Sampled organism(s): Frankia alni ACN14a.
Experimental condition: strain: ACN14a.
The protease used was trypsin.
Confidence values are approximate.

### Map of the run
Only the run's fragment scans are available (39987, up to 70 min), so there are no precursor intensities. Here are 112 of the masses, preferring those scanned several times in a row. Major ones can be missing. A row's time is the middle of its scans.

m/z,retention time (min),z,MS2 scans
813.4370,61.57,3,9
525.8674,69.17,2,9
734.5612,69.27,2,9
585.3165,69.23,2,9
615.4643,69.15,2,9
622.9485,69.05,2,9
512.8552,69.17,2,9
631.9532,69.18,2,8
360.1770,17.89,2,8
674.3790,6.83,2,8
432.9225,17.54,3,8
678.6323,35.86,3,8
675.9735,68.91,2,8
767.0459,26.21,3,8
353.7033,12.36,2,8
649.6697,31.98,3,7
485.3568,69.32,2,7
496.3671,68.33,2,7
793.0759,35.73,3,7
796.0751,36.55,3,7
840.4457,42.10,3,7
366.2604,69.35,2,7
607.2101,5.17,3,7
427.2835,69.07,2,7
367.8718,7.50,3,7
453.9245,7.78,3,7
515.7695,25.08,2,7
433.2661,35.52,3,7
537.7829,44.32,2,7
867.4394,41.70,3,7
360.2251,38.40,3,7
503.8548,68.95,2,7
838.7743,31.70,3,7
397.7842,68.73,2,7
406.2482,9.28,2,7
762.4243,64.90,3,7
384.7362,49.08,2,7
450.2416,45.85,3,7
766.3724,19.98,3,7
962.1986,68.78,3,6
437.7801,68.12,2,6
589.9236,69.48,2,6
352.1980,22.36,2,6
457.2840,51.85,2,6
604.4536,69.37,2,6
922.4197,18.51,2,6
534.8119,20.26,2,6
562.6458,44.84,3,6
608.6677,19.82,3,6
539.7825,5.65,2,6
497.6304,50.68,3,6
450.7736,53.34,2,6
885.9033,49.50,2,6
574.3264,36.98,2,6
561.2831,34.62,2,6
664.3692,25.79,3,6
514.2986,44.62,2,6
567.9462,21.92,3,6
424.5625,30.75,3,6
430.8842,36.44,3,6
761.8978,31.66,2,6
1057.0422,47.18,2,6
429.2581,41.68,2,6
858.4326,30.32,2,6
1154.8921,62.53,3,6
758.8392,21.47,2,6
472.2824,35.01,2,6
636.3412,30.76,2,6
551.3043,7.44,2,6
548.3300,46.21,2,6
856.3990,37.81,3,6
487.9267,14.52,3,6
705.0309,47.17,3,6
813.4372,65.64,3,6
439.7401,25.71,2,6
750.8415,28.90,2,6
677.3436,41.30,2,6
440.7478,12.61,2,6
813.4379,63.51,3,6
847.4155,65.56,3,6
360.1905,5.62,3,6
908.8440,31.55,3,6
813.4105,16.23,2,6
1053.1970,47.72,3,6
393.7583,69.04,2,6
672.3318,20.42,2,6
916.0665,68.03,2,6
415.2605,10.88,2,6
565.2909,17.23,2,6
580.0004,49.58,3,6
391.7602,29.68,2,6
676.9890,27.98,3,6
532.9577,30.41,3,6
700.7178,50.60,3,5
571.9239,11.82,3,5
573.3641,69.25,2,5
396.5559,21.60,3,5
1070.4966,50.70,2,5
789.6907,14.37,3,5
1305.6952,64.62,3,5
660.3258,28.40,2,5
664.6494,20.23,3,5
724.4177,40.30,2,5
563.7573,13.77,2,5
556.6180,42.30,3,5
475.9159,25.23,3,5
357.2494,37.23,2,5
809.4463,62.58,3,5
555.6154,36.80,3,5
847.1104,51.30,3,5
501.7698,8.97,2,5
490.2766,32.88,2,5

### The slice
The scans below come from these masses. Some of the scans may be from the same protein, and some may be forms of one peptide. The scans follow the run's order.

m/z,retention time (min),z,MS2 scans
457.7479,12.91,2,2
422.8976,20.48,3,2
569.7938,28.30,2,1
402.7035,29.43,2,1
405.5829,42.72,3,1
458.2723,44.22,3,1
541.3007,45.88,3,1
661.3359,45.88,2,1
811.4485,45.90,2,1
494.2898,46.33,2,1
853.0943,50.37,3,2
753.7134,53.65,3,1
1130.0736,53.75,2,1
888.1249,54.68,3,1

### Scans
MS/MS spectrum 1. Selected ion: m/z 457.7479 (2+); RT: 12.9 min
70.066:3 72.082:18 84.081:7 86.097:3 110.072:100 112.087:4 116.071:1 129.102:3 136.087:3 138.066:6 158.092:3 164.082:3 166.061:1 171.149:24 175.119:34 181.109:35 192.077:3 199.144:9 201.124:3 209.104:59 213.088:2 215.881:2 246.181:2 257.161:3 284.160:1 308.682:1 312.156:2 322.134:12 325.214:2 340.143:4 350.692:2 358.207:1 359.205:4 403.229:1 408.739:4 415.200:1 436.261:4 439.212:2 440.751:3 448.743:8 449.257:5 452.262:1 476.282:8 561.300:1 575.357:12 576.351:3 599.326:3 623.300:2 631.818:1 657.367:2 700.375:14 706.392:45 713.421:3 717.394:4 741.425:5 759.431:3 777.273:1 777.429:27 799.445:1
Best match: HAMVTTVR (0.99)
From: Lipid/polyisoprenoid-binding YceI-like domain-containing protein (FRAAL1996, Q0RP88)
Ion assignments:
imm(H) 110.072
b2 209.104
y6 706.392
a2 181.109
y1 175.119
y7 777.429
imm(V) 72.082
b3-H2O 322.134
y5 575.357
prec-H2O 2+ 448.743
y4 476.282
b3 340.143
imm(R-NH3) 112.087
y1-NH3 158.092
y2-NH3 257.161
internal VT 201.124
b6-H2O 623.300
b6-H2O 2+ 312.156
b4 439.212
y3-NH3 358.207

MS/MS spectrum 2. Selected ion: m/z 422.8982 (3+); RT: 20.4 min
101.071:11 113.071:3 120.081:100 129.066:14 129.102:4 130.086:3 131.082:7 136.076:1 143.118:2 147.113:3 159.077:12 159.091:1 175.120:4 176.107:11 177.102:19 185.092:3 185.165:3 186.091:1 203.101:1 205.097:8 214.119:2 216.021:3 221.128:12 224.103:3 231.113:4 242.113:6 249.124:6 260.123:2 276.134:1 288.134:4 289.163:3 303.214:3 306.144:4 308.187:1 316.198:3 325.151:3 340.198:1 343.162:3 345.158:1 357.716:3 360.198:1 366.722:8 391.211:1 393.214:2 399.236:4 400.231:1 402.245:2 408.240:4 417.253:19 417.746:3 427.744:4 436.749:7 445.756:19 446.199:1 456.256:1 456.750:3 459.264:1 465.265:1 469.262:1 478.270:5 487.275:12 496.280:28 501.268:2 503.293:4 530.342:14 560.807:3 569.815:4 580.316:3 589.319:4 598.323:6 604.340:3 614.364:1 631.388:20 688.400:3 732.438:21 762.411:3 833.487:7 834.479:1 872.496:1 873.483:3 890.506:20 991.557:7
Best match: AGFTGTTTLNRK (0.99)
From: Lipid/polyisoprenoid-binding YceI-like domain-containing protein (FRAAL1996, Q0RP88)
Ion assignments:
imm(F) 120.081
y9 2+ 496.280
y6 732.438
y8 890.506
y5 631.388
internal GF-CO 177.102
y8 2+ 445.756
y3 417.253
b2 129.066
y4 530.342
y9-H2O 2+ 487.275
internal TG 159.077
internal FT-CO 221.128
a2 101.071
internal GF 205.097
y6 2+ 366.722
y8-H2O 2+ 436.749
internal TG-CO 131.082
y7 833.487
y9 991.557
y11 2+ 598.323
internal FT 249.124
internal TGT-H2O 242.113
y11-H2O 2+ 589.319
y1-H2O 129.102
internal GFT 306.144
y7-H2O 2+ 408.240
internal FT-H2O 231.113
y10 2+ 569.815
internal GFT-H2O 288.134
internal TT-H2O 185.092
y1 147.113
y6-H2O 2+ 357.716
y2 303.214
y5 2+ 316.198
y10-H2O 2+ 560.807
y8-NH3 873.483
y1-NH3 130.086
internal TGT 260.123
y8-H2O 872.496
y5-NH3 614.364
b3 276.134
y3-NH3 400.231
internal TT 203.101

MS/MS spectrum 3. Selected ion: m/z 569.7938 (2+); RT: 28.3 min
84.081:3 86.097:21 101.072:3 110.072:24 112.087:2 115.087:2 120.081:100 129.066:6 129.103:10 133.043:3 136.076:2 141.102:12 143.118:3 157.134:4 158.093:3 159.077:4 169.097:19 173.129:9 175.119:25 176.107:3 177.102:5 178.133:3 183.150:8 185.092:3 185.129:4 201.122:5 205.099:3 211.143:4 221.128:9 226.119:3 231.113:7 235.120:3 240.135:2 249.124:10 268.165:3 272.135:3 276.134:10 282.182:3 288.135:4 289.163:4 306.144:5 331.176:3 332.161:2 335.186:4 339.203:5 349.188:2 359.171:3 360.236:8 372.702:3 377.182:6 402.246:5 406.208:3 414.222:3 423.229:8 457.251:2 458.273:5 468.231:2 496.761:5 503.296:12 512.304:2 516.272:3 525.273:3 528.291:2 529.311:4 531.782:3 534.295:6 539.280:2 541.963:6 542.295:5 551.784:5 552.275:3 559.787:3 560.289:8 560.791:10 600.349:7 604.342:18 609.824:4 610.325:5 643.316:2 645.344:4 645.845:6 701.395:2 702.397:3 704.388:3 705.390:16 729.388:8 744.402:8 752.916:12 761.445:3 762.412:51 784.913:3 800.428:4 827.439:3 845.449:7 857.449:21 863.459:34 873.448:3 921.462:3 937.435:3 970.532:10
Compared with scan 2, the neutral mass is about 128.10 Da lighter. Recurring here: scan 2's b2 and b3. Moved by the same mass: that scan's y2 to 175.119 (y1 here), y4 to 402.246 (y3 here), y5 to 503.296 (y4 here), y6 to 604.342 (y5 here), y7 to 705.390 (y6 here).
Best match: AGFTGTTTLNR (0.99)
From: Lipid/polyisoprenoid-binding YceI-like domain-containing protein (FRAAL1996, Q0RP88)
Ion assignments:
imm(F) 120.081
y7 762.412
y8 863.459
y1 175.119
imm(L/I) 86.097
y5 604.342
y6 705.390
y4 503.296
b3 276.134
prec-H2O 2+ 560.791
internal FT 249.124
internal FT-CO 221.128
y7-H2O 744.402
y8-H2O 2+ 423.229
internal FT-H2O 231.113
y8-H2O 845.449
b2 129.066
b4 377.182
y9-H2O 2+ 496.761
internal GFT 306.144
y3 402.246
internal GF-CO 177.102
y2 289.163
internal GFT-H2O 288.135
internal TG 159.077
b4-H2O 359.171
y10-H2O 2+ 525.273
internal GF 205.099
y2-NH3 272.135
y7-H2O 2+ 372.702
a2 101.072
y1-NH3 158.093
imm(R-NH3) 112.087
a4 349.188
Another precursor seems to contribute: APLGAEAAPSVR (2+), giving b2 169.097, b3 282.182, b4 339.203, y4 458.273, y5 529.311, b6 539.280, y6 600.349, b7 610.325, y7 729.388, y8 800.428, y9 857.449, y10 970.532

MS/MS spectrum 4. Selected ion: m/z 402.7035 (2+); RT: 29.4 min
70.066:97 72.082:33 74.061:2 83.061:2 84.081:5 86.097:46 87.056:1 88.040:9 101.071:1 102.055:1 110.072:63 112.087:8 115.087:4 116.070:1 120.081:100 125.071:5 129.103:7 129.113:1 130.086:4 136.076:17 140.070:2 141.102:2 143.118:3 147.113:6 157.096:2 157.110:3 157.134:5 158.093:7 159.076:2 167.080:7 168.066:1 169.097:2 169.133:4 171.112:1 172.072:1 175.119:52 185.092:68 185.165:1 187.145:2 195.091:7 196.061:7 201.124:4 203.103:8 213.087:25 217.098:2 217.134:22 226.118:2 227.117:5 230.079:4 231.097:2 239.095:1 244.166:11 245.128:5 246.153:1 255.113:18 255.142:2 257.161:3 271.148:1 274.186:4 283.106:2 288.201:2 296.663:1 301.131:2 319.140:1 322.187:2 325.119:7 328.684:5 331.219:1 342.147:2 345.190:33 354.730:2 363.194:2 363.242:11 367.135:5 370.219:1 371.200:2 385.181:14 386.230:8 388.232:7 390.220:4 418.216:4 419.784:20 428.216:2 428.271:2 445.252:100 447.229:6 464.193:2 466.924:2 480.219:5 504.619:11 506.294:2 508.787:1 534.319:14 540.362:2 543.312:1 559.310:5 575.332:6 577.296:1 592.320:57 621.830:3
Best match: DPFGNVR (0.99)
From: Lipid/polyisoprenoid-binding YceI-like domain-containing protein (FRAAL1996, Q0RP88)
Ion assignments:
y4 445.252
imm(F) 120.081
imm(P) 70.066
a2 185.092
y5 592.320
y1 175.119
imm(V) 72.082
y6 2+ 345.190
b2 213.087
internal PF-CO 217.134
a1 88.040
imm(R-NH3) 112.087
y3 388.232
y1-NH3 158.093
internal PF 245.128
y2 274.186
y2-NH3 257.161
y1-H2O 157.110
b3-H2O 342.147
y3-NH3 371.200
internal FGN 319.140
imm(N) 87.056
y5 2+ 296.663
internal GN 172.072
y3-H2O 370.219
imm(R) 129.113

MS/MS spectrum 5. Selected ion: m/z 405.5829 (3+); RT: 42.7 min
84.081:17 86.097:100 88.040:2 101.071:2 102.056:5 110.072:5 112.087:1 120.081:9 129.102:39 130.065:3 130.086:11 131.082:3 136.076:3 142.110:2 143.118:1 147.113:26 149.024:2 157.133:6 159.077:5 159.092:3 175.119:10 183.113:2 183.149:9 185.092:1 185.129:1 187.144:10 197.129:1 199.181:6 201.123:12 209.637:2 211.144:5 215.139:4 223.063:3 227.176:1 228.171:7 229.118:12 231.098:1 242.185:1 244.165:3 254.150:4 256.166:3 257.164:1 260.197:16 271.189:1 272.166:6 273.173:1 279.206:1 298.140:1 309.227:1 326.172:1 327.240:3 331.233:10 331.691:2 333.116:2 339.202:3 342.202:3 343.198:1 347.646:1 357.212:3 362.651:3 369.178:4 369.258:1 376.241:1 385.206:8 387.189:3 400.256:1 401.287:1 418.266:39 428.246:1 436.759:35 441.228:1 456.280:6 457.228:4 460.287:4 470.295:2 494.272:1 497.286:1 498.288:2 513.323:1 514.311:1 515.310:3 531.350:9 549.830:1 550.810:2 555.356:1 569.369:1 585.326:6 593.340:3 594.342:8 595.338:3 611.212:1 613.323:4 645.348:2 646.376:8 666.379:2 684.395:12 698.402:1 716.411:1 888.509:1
Best match: VKVELDISAIK (0.99)
From: Lipid/polyisoprenoid-binding YceI-like domain-containing protein (FRAAL1996, Q0RP88)
Ion assignments:
imm(L/I) 86.097
y1-H2O 129.102
y4 418.266
y1 147.113
imm(K-NH3) 84.081
y2 260.197
b6 684.395
y4-NH3 2+ 201.123
internal VE 229.118
y1-NH3 130.086
y3 331.233
y5 531.350
y6 646.376
b2 228.171
internal AI-CO 157.133
b4 456.280
b2-NH3 211.144
imm(E) 102.056
internal SA 159.077
internal VELD 457.228
internal VEL 342.202
internal SA-CO 131.082
internal KVE-H2O 339.202
b3 327.240
internal KVE 357.212
internal DISA 387.189
internal KVEL 470.295
imm(D) 88.040
y4 2+ 209.637
b6-H2O 666.379
b5 569.369
y8 888.509
internal AI 185.129
y2-H2O 242.185
y10-NH3 2+ 549.830
y4-H2O 400.256
b3-H2O 309.227

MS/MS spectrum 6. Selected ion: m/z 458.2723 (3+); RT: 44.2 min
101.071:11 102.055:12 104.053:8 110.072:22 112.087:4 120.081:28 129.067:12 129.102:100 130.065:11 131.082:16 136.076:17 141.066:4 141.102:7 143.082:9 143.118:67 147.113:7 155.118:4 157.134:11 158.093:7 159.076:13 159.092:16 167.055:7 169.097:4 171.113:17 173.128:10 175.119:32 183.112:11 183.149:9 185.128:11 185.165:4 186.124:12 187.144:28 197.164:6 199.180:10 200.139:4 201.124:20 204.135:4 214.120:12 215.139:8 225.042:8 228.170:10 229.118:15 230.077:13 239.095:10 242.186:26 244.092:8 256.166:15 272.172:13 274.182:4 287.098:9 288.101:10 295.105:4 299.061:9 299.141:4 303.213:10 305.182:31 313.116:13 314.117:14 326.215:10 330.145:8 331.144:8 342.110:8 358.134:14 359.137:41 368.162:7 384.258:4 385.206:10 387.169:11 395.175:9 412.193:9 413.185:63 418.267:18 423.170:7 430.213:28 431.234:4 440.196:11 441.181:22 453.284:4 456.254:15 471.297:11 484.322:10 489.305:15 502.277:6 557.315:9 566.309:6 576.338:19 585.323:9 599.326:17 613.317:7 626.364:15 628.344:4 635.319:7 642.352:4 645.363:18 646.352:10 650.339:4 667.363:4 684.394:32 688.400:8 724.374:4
Compared with scan 5, this peptide measures about 158.07 Da heavier. The peaks in common include scan 5's b2 and b6. Moved by the same mass: that scan's y1 to 305.182 (y3 here), y2 to 418.267 (y4 here), y3 to 489.305 (y5 here), y4 to 576.338 (y6 here).
Best match: VKVELDISAIKAS (0.90)
From: Lipid/polyisoprenoid-binding YceI-like domain-containing protein (FRAAL1996, Q0RP88)
Ion assignments:
b6 684.394
y3 305.182
y4-NH3 2+ 201.124
y6 576.338
y4 418.267
y5 489.305
y2-H2O 159.076
imm(E) 102.055
y5-H2O 471.297
b2 228.170
b3-H2O 2+ 155.118
b6-NH3 667.363

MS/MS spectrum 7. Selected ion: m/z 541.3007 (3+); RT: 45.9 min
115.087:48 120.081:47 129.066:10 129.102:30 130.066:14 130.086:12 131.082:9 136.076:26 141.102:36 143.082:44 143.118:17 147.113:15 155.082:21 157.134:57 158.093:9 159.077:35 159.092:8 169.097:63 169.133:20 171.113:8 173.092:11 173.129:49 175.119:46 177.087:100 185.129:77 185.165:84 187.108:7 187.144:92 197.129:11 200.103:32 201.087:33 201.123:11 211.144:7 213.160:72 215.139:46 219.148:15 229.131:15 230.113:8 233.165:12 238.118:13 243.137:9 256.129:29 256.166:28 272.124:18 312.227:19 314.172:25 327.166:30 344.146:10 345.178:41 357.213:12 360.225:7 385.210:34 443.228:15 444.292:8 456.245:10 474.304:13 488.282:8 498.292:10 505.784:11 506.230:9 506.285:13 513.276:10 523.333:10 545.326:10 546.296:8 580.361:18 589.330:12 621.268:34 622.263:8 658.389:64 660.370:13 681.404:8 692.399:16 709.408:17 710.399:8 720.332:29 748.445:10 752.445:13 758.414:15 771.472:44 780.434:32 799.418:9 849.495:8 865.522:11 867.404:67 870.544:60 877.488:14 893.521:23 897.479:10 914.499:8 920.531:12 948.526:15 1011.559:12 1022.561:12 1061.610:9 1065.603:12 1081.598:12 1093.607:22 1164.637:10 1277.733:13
Best match: LAAELAEGVRAPVPASA (0.99)
From: Tryptophan synthase alpha chain (trpA, Q0RFY1)
Ion assignments:
y2 177.087
b2 185.129
a2 157.134
y4 345.178
y2-H2O 159.077
b4 385.210
y4-H2O 327.166
internal PAS 256.129
b3 256.166
internal AEL 314.172
internal AAE 272.124
b16-NH3 2+ 758.414
internal PAS-H2O 238.118
b13 1277.733
b10 2+ iso1 506.285
a4 357.213
b11 1081.598
b10 2+ 505.784
b5 498.292
y3-H2O 230.113
y9-H2O 849.495

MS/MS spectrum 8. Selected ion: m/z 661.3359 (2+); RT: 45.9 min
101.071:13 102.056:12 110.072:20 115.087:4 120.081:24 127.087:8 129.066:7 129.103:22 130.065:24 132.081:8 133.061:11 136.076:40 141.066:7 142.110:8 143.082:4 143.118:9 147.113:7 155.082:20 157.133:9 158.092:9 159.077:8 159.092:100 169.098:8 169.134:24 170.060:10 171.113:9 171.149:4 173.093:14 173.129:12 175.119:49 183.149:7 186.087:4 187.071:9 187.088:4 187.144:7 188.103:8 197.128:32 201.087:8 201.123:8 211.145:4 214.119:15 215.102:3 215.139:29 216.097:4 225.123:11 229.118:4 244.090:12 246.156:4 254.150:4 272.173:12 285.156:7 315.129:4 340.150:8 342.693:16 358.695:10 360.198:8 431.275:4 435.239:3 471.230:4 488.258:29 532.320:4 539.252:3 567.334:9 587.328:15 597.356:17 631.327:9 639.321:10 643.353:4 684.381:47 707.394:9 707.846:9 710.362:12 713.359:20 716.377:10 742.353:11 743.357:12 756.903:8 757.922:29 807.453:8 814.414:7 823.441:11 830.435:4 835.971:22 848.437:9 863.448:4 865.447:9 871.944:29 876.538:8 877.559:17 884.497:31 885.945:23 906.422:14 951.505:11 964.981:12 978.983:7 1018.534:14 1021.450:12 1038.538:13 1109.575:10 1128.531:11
Best match: no confident match

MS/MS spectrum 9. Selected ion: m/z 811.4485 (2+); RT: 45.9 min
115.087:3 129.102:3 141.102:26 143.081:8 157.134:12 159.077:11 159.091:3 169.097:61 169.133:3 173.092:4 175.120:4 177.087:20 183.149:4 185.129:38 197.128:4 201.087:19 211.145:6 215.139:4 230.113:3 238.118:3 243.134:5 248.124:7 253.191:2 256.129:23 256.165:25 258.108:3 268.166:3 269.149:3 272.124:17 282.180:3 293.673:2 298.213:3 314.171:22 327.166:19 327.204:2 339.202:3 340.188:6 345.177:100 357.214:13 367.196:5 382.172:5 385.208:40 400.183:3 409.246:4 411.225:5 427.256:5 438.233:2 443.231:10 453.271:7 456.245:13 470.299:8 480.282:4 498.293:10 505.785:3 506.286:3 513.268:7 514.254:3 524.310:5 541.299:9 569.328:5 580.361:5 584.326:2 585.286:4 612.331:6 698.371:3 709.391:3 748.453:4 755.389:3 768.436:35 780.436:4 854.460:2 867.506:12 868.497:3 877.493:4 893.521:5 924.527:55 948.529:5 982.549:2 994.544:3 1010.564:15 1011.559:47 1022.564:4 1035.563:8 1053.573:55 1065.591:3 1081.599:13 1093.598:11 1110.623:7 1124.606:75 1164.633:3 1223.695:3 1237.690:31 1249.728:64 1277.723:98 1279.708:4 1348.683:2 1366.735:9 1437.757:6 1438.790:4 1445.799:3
The same neutral mass as scan 7, at another charge and at about the same time. Recurring here: that scan's b3, b4, b5, b10 2+, b11, b13, y2 and y4.
Best match: LAAELAEGVRAPVPASA (0.99)
From: Tryptophan synthase alpha chain (trpA, Q0RFY1)
Ion assignments:
y4 345.177
b13 1277.723
y12 1124.606
a13 1249.728
internal AP 169.097
y11 1053.573
y10 924.527
b4 385.208
b2 185.129
y8 768.436
y13 1237.690
internal AP-CO 141.102
b3 256.165
internal PAS 256.129
internal AEL 314.171
y2 177.087
y4-H2O 327.166
internal AAE 272.124
b10 1010.564
b11 1081.599
a4 357.214
a2 157.134
y9 867.506
y2-H2O 159.077
b5 498.293
y6 541.299
y14 1366.735
a5 470.299
y11-H2O 1035.563
internal AA 143.081
y3 248.124
y15 1437.757
y7 612.331
b6 569.328
internal EL 243.134
b4-H2O 367.196
internal PV 197.128
b5-H2O 480.282
internal EL-CO 215.139
y3-H2O 230.113
b7 698.371
b10 2+ iso1 506.286
b15 1445.799
internal AA-CO 115.087
b8 755.389
internal APV 268.166
internal PV-CO 169.133
b10 2+ 505.785
internal PAS-H2O 238.118
b9 854.460
Another precursor seems to contribute: EAGAALVPGVGEQVVAR (2+), giving y1 175.120, b2 201.087, b3 258.108, b5 400.183, b6 513.268, b8 709.391, y10 1011.559, y11 1110.623

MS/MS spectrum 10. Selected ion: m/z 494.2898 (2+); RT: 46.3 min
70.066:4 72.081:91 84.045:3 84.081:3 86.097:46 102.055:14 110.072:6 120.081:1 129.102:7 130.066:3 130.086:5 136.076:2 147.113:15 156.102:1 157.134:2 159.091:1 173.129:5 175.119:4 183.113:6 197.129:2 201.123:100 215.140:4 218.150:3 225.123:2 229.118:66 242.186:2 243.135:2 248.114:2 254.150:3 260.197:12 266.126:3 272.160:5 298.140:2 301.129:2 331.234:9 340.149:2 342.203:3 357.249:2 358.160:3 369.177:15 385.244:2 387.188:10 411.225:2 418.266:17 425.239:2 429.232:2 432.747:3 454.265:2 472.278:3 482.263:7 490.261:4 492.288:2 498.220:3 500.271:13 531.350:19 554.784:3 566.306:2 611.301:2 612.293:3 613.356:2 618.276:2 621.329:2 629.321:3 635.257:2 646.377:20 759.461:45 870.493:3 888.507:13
Relative to scan 5, this peptide measures about 227.16 Da lighter. The peaks in common include scan 5's y1, y2, y3, y4, y5, y6 and y8. Shifted by that mass: that scan's b4 to 229.118 (b2 here), b5 to 342.203 (b3 here).
Best match: VELDISAIK (0.99)
From: Lipid/polyisoprenoid-binding YceI-like domain-containing protein (FRAAL1996, Q0RP88)
Ion assignments:
a2 201.123
imm(V) 72.081
b2 229.118
imm(L/I) 86.097
y7 759.461
y6 646.377
y5 531.350
y4 418.266
y1 147.113
imm(E) 102.055
y8 888.507
y2 260.197
internal DISA 387.188
y3 331.234
y1-H2O 129.102
y1-NH3 130.086
internal ISA 272.160
internal EL-CO 215.140
b3 342.203
y8-H2O 870.493
internal ISA-H2O 254.150
imm(K-NH3) 84.081
internal ELD 358.160
imm(E-H2O) 84.045
internal ISAI 385.244
internal LDIS 429.232
internal ELD-H2O 340.149
internal EL-H2O 225.123
y2-H2O 242.186
internal EL 243.135

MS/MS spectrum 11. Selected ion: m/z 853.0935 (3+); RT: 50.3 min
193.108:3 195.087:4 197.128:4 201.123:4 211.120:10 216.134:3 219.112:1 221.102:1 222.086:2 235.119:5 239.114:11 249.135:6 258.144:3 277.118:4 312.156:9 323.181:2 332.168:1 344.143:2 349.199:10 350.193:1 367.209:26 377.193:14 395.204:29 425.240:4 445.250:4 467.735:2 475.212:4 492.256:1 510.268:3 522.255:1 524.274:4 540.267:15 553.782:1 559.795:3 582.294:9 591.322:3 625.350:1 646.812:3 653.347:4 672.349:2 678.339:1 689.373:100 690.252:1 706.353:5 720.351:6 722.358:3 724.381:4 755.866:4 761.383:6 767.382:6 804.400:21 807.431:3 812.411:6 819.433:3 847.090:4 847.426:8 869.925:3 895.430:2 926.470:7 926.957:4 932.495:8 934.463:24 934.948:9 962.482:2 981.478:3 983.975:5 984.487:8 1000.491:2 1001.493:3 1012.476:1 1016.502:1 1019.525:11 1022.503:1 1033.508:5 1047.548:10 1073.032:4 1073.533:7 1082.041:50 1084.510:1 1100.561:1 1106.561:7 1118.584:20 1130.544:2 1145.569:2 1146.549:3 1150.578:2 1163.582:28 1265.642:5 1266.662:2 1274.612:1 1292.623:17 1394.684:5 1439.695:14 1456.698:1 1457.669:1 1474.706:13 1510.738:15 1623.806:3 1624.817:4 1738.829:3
Best match: GVTHPVDLDIAFEGSSKDPFGNVR (0.99)
From: Lipid/polyisoprenoid-binding YceI-like domain-containing protein (FRAAL1996, Q0RP88)
Ion assignments:
y6 689.373
y20 2+ 1082.041
b4 395.204
y11 1163.582
a4 367.209
b9 934.463
y7 804.400
b11 1118.584
y12 1292.623
y14 1510.738
internal PVDLD 540.267
y13 1439.695
b4-H2O 377.193
y9 1019.525
internal TH 239.114
b10 1047.548
internal TH-CO 211.120
b18 2+ 934.948
internal PVD 312.156
y11 2+ 582.294
prec-NH3 3+ 847.426
y8 932.495
y17 2+ 926.470
y20-NH3 2+ 1073.533
y10 1106.561
y15 2+ 812.411
y21 3+ 767.382
y13 2+ 720.351
b7 706.353
y18 2+ 983.975
b12 1265.642
y19 2+ 1033.508
internal HP 235.119
b13 1394.684
prec-H2O 3+ 847.090
y4 445.250
b10 2+ 524.274
internal PV 197.128
internal PVDLDI 653.347
y14 2+ 755.866
internal PVDL 425.240
internal FE 277.118
y15 iso1 1624.817
y20-H2O 2+ 1073.032
internal VT 201.123
b8 819.433
y9 2+ 510.268
y15 1623.806
y12 2+ 646.812
y11-NH3 1146.549
internal SK 216.134
b3 258.144
y16 1738.829
b11 2+ 559.795
y16 2+ 869.925
b6 591.322
y6-NH3 672.349
b9 2+ 467.735
y21 2+ 1150.578
internal DLD 344.143
y11-H2O 1145.569
y10 2+ 553.782
y12-H2O 1274.612
b11-H2O 1100.561
internal AF 219.112
internal TH-H2O 221.102
b5 492.256

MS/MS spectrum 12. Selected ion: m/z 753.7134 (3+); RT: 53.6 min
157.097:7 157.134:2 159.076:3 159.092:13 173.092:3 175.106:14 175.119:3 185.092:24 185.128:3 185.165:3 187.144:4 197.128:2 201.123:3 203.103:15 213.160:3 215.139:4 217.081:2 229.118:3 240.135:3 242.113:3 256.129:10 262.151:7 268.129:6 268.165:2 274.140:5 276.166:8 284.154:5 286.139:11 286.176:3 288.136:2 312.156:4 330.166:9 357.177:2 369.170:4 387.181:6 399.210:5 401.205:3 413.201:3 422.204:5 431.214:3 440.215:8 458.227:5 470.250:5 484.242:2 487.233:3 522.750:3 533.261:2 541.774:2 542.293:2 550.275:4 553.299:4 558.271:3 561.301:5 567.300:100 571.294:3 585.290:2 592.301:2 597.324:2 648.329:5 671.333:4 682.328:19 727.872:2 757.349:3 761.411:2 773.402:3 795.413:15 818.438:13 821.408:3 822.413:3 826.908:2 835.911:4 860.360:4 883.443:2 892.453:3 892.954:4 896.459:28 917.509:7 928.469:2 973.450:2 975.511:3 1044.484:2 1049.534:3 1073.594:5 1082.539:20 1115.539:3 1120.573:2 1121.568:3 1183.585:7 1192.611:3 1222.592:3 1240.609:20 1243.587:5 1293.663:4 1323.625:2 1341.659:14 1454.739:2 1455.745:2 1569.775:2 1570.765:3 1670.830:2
Best match: TTTTALTDLTGTWTIDPAHSR (0.99)
From: Lipid/polyisoprenoid-binding YceI-like domain-containing protein (FRAAL1996, Q0RP88)
Ion assignments:
y5 567.300
y8 896.459
b2-H2O 185.092
y11 1240.609
y9 1082.539
y6 682.328
y7 795.413
b2 203.103
a2 175.106
y12 1341.659
imm(W) 159.092
b3-H2O 286.139
internal TTA-H2O 256.129
internal LTD 330.166
y8-NH3 2+ 440.215
y10 1183.585
y2 262.151
y5 2+ 284.154
y3 399.210
b5-H2O 458.227
internal TTA 274.140
y4 470.250
y15 2+ 835.911
internal LT 215.139
internal LTD-H2O 312.156
y5-NH3 550.275
y16 2+ iso1 892.954
internal LT-CO 187.144
y12 2+ 671.333
internal ALTD 401.205
internal TG 159.076
internal DL 229.118
internal TAL 286.176
y16 2+ 892.453
internal AL 185.128
internal TA 173.092
internal TDLT 431.214
y14 iso1 1570.765
y11-H2O 1222.592
internal DL-CO 201.123
y1 175.119
y13 iso1 1455.745
internal TD 217.081
y13 2+ 727.872
internal TW 288.136
y14 1569.775
y16-H2O 2+ 883.443
y13 1454.739
internal AL-CO 157.134
y9-NH3 2+ 533.261
y9 2+ 541.774
y15-H2O 2+ 826.908
y10 2+ 592.301
internal LT-H2O 197.128
internal TAL-H2O 268.165

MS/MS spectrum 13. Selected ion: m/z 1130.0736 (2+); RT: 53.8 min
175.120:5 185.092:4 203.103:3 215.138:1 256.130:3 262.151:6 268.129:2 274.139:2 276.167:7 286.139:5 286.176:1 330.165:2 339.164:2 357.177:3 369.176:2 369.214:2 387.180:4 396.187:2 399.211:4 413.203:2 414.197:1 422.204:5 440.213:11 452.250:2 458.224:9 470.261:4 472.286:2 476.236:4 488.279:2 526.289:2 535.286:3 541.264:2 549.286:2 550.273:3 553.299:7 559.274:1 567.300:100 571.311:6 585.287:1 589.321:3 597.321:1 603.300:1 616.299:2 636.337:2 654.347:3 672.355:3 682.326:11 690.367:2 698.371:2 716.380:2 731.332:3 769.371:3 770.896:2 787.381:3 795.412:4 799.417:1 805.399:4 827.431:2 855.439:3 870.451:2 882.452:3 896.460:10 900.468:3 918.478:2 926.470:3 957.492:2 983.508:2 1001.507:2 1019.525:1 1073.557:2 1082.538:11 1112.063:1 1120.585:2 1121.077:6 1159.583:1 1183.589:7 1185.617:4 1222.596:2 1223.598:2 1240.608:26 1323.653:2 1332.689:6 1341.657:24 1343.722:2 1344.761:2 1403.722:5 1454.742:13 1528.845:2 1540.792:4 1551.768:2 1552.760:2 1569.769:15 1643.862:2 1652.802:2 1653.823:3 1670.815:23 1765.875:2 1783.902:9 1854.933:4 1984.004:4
Same neutral mass as scan 12, in a different charge state and at about the same time. The peaks in common include that scan's y7, y8, y9, y10, y11, y12, y13 and y14.
Best match: TTTTALTDLTGTWTIDPAHSR (0.90)
From: Lipid/polyisoprenoid-binding YceI-like domain-containing protein (FRAAL1996, Q0RP88)
Ion assignments:
y5 567.300
y11 1240.608
y12 1341.657
y15 1670.815
y14 1569.769
y13 1454.742
y9 1082.538
y6 682.326
y8 896.460
b5-H2O 458.224
y16 1783.902
y10 1183.589
b6-H2O 571.311
y2 262.151
y1 175.120
b3-H2O 286.139
b2-H2O 185.092
b5 476.236
y3 399.211
b8 805.399
y7 795.412
y17 1854.933
internal TTA-H2O 256.130
y5-NH3 550.273
b8-H2O 787.381
b2 203.103
b7-H2O 672.355
b6 589.321
b9-H2O 900.468
y12-H2O 1323.653
b7 690.367
b9 918.478
y15-H2O 1652.802
b10-H2O 1001.507
internal LTD 330.165
y14-H2O iso1 1552.760
internal TTA 274.139
y11-H2O iso1 1223.598
y5-H2O 549.286
y11-H2O 1222.596
y14-H2O 1551.768
y16-H2O 1765.875
b12-H2O 1159.583
internal TAL 286.176
b10 1019.525
internal LT 215.138

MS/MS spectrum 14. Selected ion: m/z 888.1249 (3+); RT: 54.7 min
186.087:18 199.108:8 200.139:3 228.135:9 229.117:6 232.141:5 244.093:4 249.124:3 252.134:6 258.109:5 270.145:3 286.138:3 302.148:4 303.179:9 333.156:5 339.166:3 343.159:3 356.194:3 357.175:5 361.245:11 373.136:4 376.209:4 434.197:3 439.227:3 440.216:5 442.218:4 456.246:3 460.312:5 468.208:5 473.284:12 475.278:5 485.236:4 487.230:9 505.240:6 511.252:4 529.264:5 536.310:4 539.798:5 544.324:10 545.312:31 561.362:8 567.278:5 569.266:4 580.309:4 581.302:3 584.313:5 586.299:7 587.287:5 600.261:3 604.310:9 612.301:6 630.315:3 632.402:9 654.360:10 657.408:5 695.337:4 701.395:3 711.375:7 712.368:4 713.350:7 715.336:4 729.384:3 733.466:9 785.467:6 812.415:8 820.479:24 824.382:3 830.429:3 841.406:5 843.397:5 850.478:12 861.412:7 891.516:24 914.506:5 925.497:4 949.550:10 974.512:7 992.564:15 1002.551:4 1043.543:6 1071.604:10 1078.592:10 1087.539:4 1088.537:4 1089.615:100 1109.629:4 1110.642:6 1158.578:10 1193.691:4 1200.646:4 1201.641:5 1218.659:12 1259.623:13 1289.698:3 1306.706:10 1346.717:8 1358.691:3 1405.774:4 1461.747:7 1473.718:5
Best match: GQFTAVEGALNLDGAEPTASTATVTIK (0.99)
From: Lipid/polyisoprenoid-binding YceI-like domain-containing protein (FRAAL1996, Q0RP88)
Ion assignments:
y11 1089.615
y11 2+ 545.312
y8 820.479
y9 891.516
b2 186.087
y10 992.564
y12 1218.659
y3 361.245
y11-H2O 1071.604
y6 632.402
b6 604.310
internal LN 228.135
b5-H2O 487.230
internal PT 199.108
y14 1346.717
y5 561.362
b9 861.412
y15 1461.747
b6-H2O 586.299
b5 505.240
internal PTA-H2O 252.134
internal VE 229.117
b9-H2O 843.397
b3 333.156
internal AVEG 357.175
y4 460.312
b6-NH3 587.287
y12-H2O iso1 1201.641
internal EGA 258.109
internal PTASTA 529.264
internal DGA 244.093
b7-H2O 715.336
y12-H2O 1200.646
internal DGAE 373.136
b11 1088.537
y11-H2O 2+ 536.310
internal LN-CO 200.139
internal PTA 270.145
internal FT 249.124
internal GALN 356.194
internal VEG 286.138
internal LNLD 456.246
y13 1289.698
internal NLD 343.159
Another precursor seems to contribute: RLPSEAPVVELDVTDEEQLAGLAGR (3+), giving y2 232.141, y3 303.179, y5 473.284, y6 544.324, b6 654.360, y7 657.408, y8 785.467, b8 850.478, y9 914.506, b9 949.550, y10 1043.543, b10 1078.592, y11 1158.578, y12 1259.623, b12 1306.706, y13 1358.691, b13 1405.774, y14 1473.718

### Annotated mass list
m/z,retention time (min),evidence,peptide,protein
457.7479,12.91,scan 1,HAMVTTVR,Lipid/polyisoprenoid-binding YceI-like domain-containing protein (Q0RP88)
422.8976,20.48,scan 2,AGFTGTTTLNRK,Lipid/polyisoprenoid-binding YceI-like domain-containing protein (Q0RP88)
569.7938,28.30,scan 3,AGFTGTTTLNR,Lipid/polyisoprenoid-binding YceI-like domain-containing protein (Q0RP88)
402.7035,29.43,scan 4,DPFGNVR,Lipid/polyisoprenoid-binding YceI-like domain-containing protein (Q0RP88)
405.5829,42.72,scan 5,VKVELDISAIK,Lipid/polyisoprenoid-binding YceI-like domain-containing protein (Q0RP88)
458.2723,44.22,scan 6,VKVELDISAIKAS,Lipid/polyisoprenoid-binding YceI-like domain-containing protein (Q0RP88)
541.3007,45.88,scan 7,LAAELAEGVRAPVPASA,trpA
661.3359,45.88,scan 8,unassigned,-
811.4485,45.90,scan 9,LAAELAEGVRAPVPASA,trpA
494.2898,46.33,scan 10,VELDISAIK,Lipid/polyisoprenoid-binding YceI-like domain-containing protein (Q0RP88)
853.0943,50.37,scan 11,GVTHPVDLDIAFEGSSKDPFGNVR,Lipid/polyisoprenoid-binding YceI-like domain-containing protein (Q0RP88)
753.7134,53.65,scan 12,TTTTALTDLTGTWTIDPAHSR,Lipid/polyisoprenoid-binding YceI-like domain-containing protein (Q0RP88)
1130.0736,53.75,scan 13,TTTTALTDLTGTWTIDPAHSR,Lipid/polyisoprenoid-binding YceI-like domain-containing protein (Q0RP88)
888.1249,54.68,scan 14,GQFTAVEGALNLDGAEPTASTATVTIK,Lipid/polyisoprenoid-binding YceI-like domain-containing protein (Q0RP88)

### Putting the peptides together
- Scans 1, 2, 3, 4, 5, 6, 10, 11, 12, 13 and 14: 10 peptides of Lipid/polyisoprenoid-binding YceI-like domain-containing protein (FRAAL1996, Q0RP88). These scans cover residues 2-22, 29-63, 118-153 and 174-186 of its 186 residues.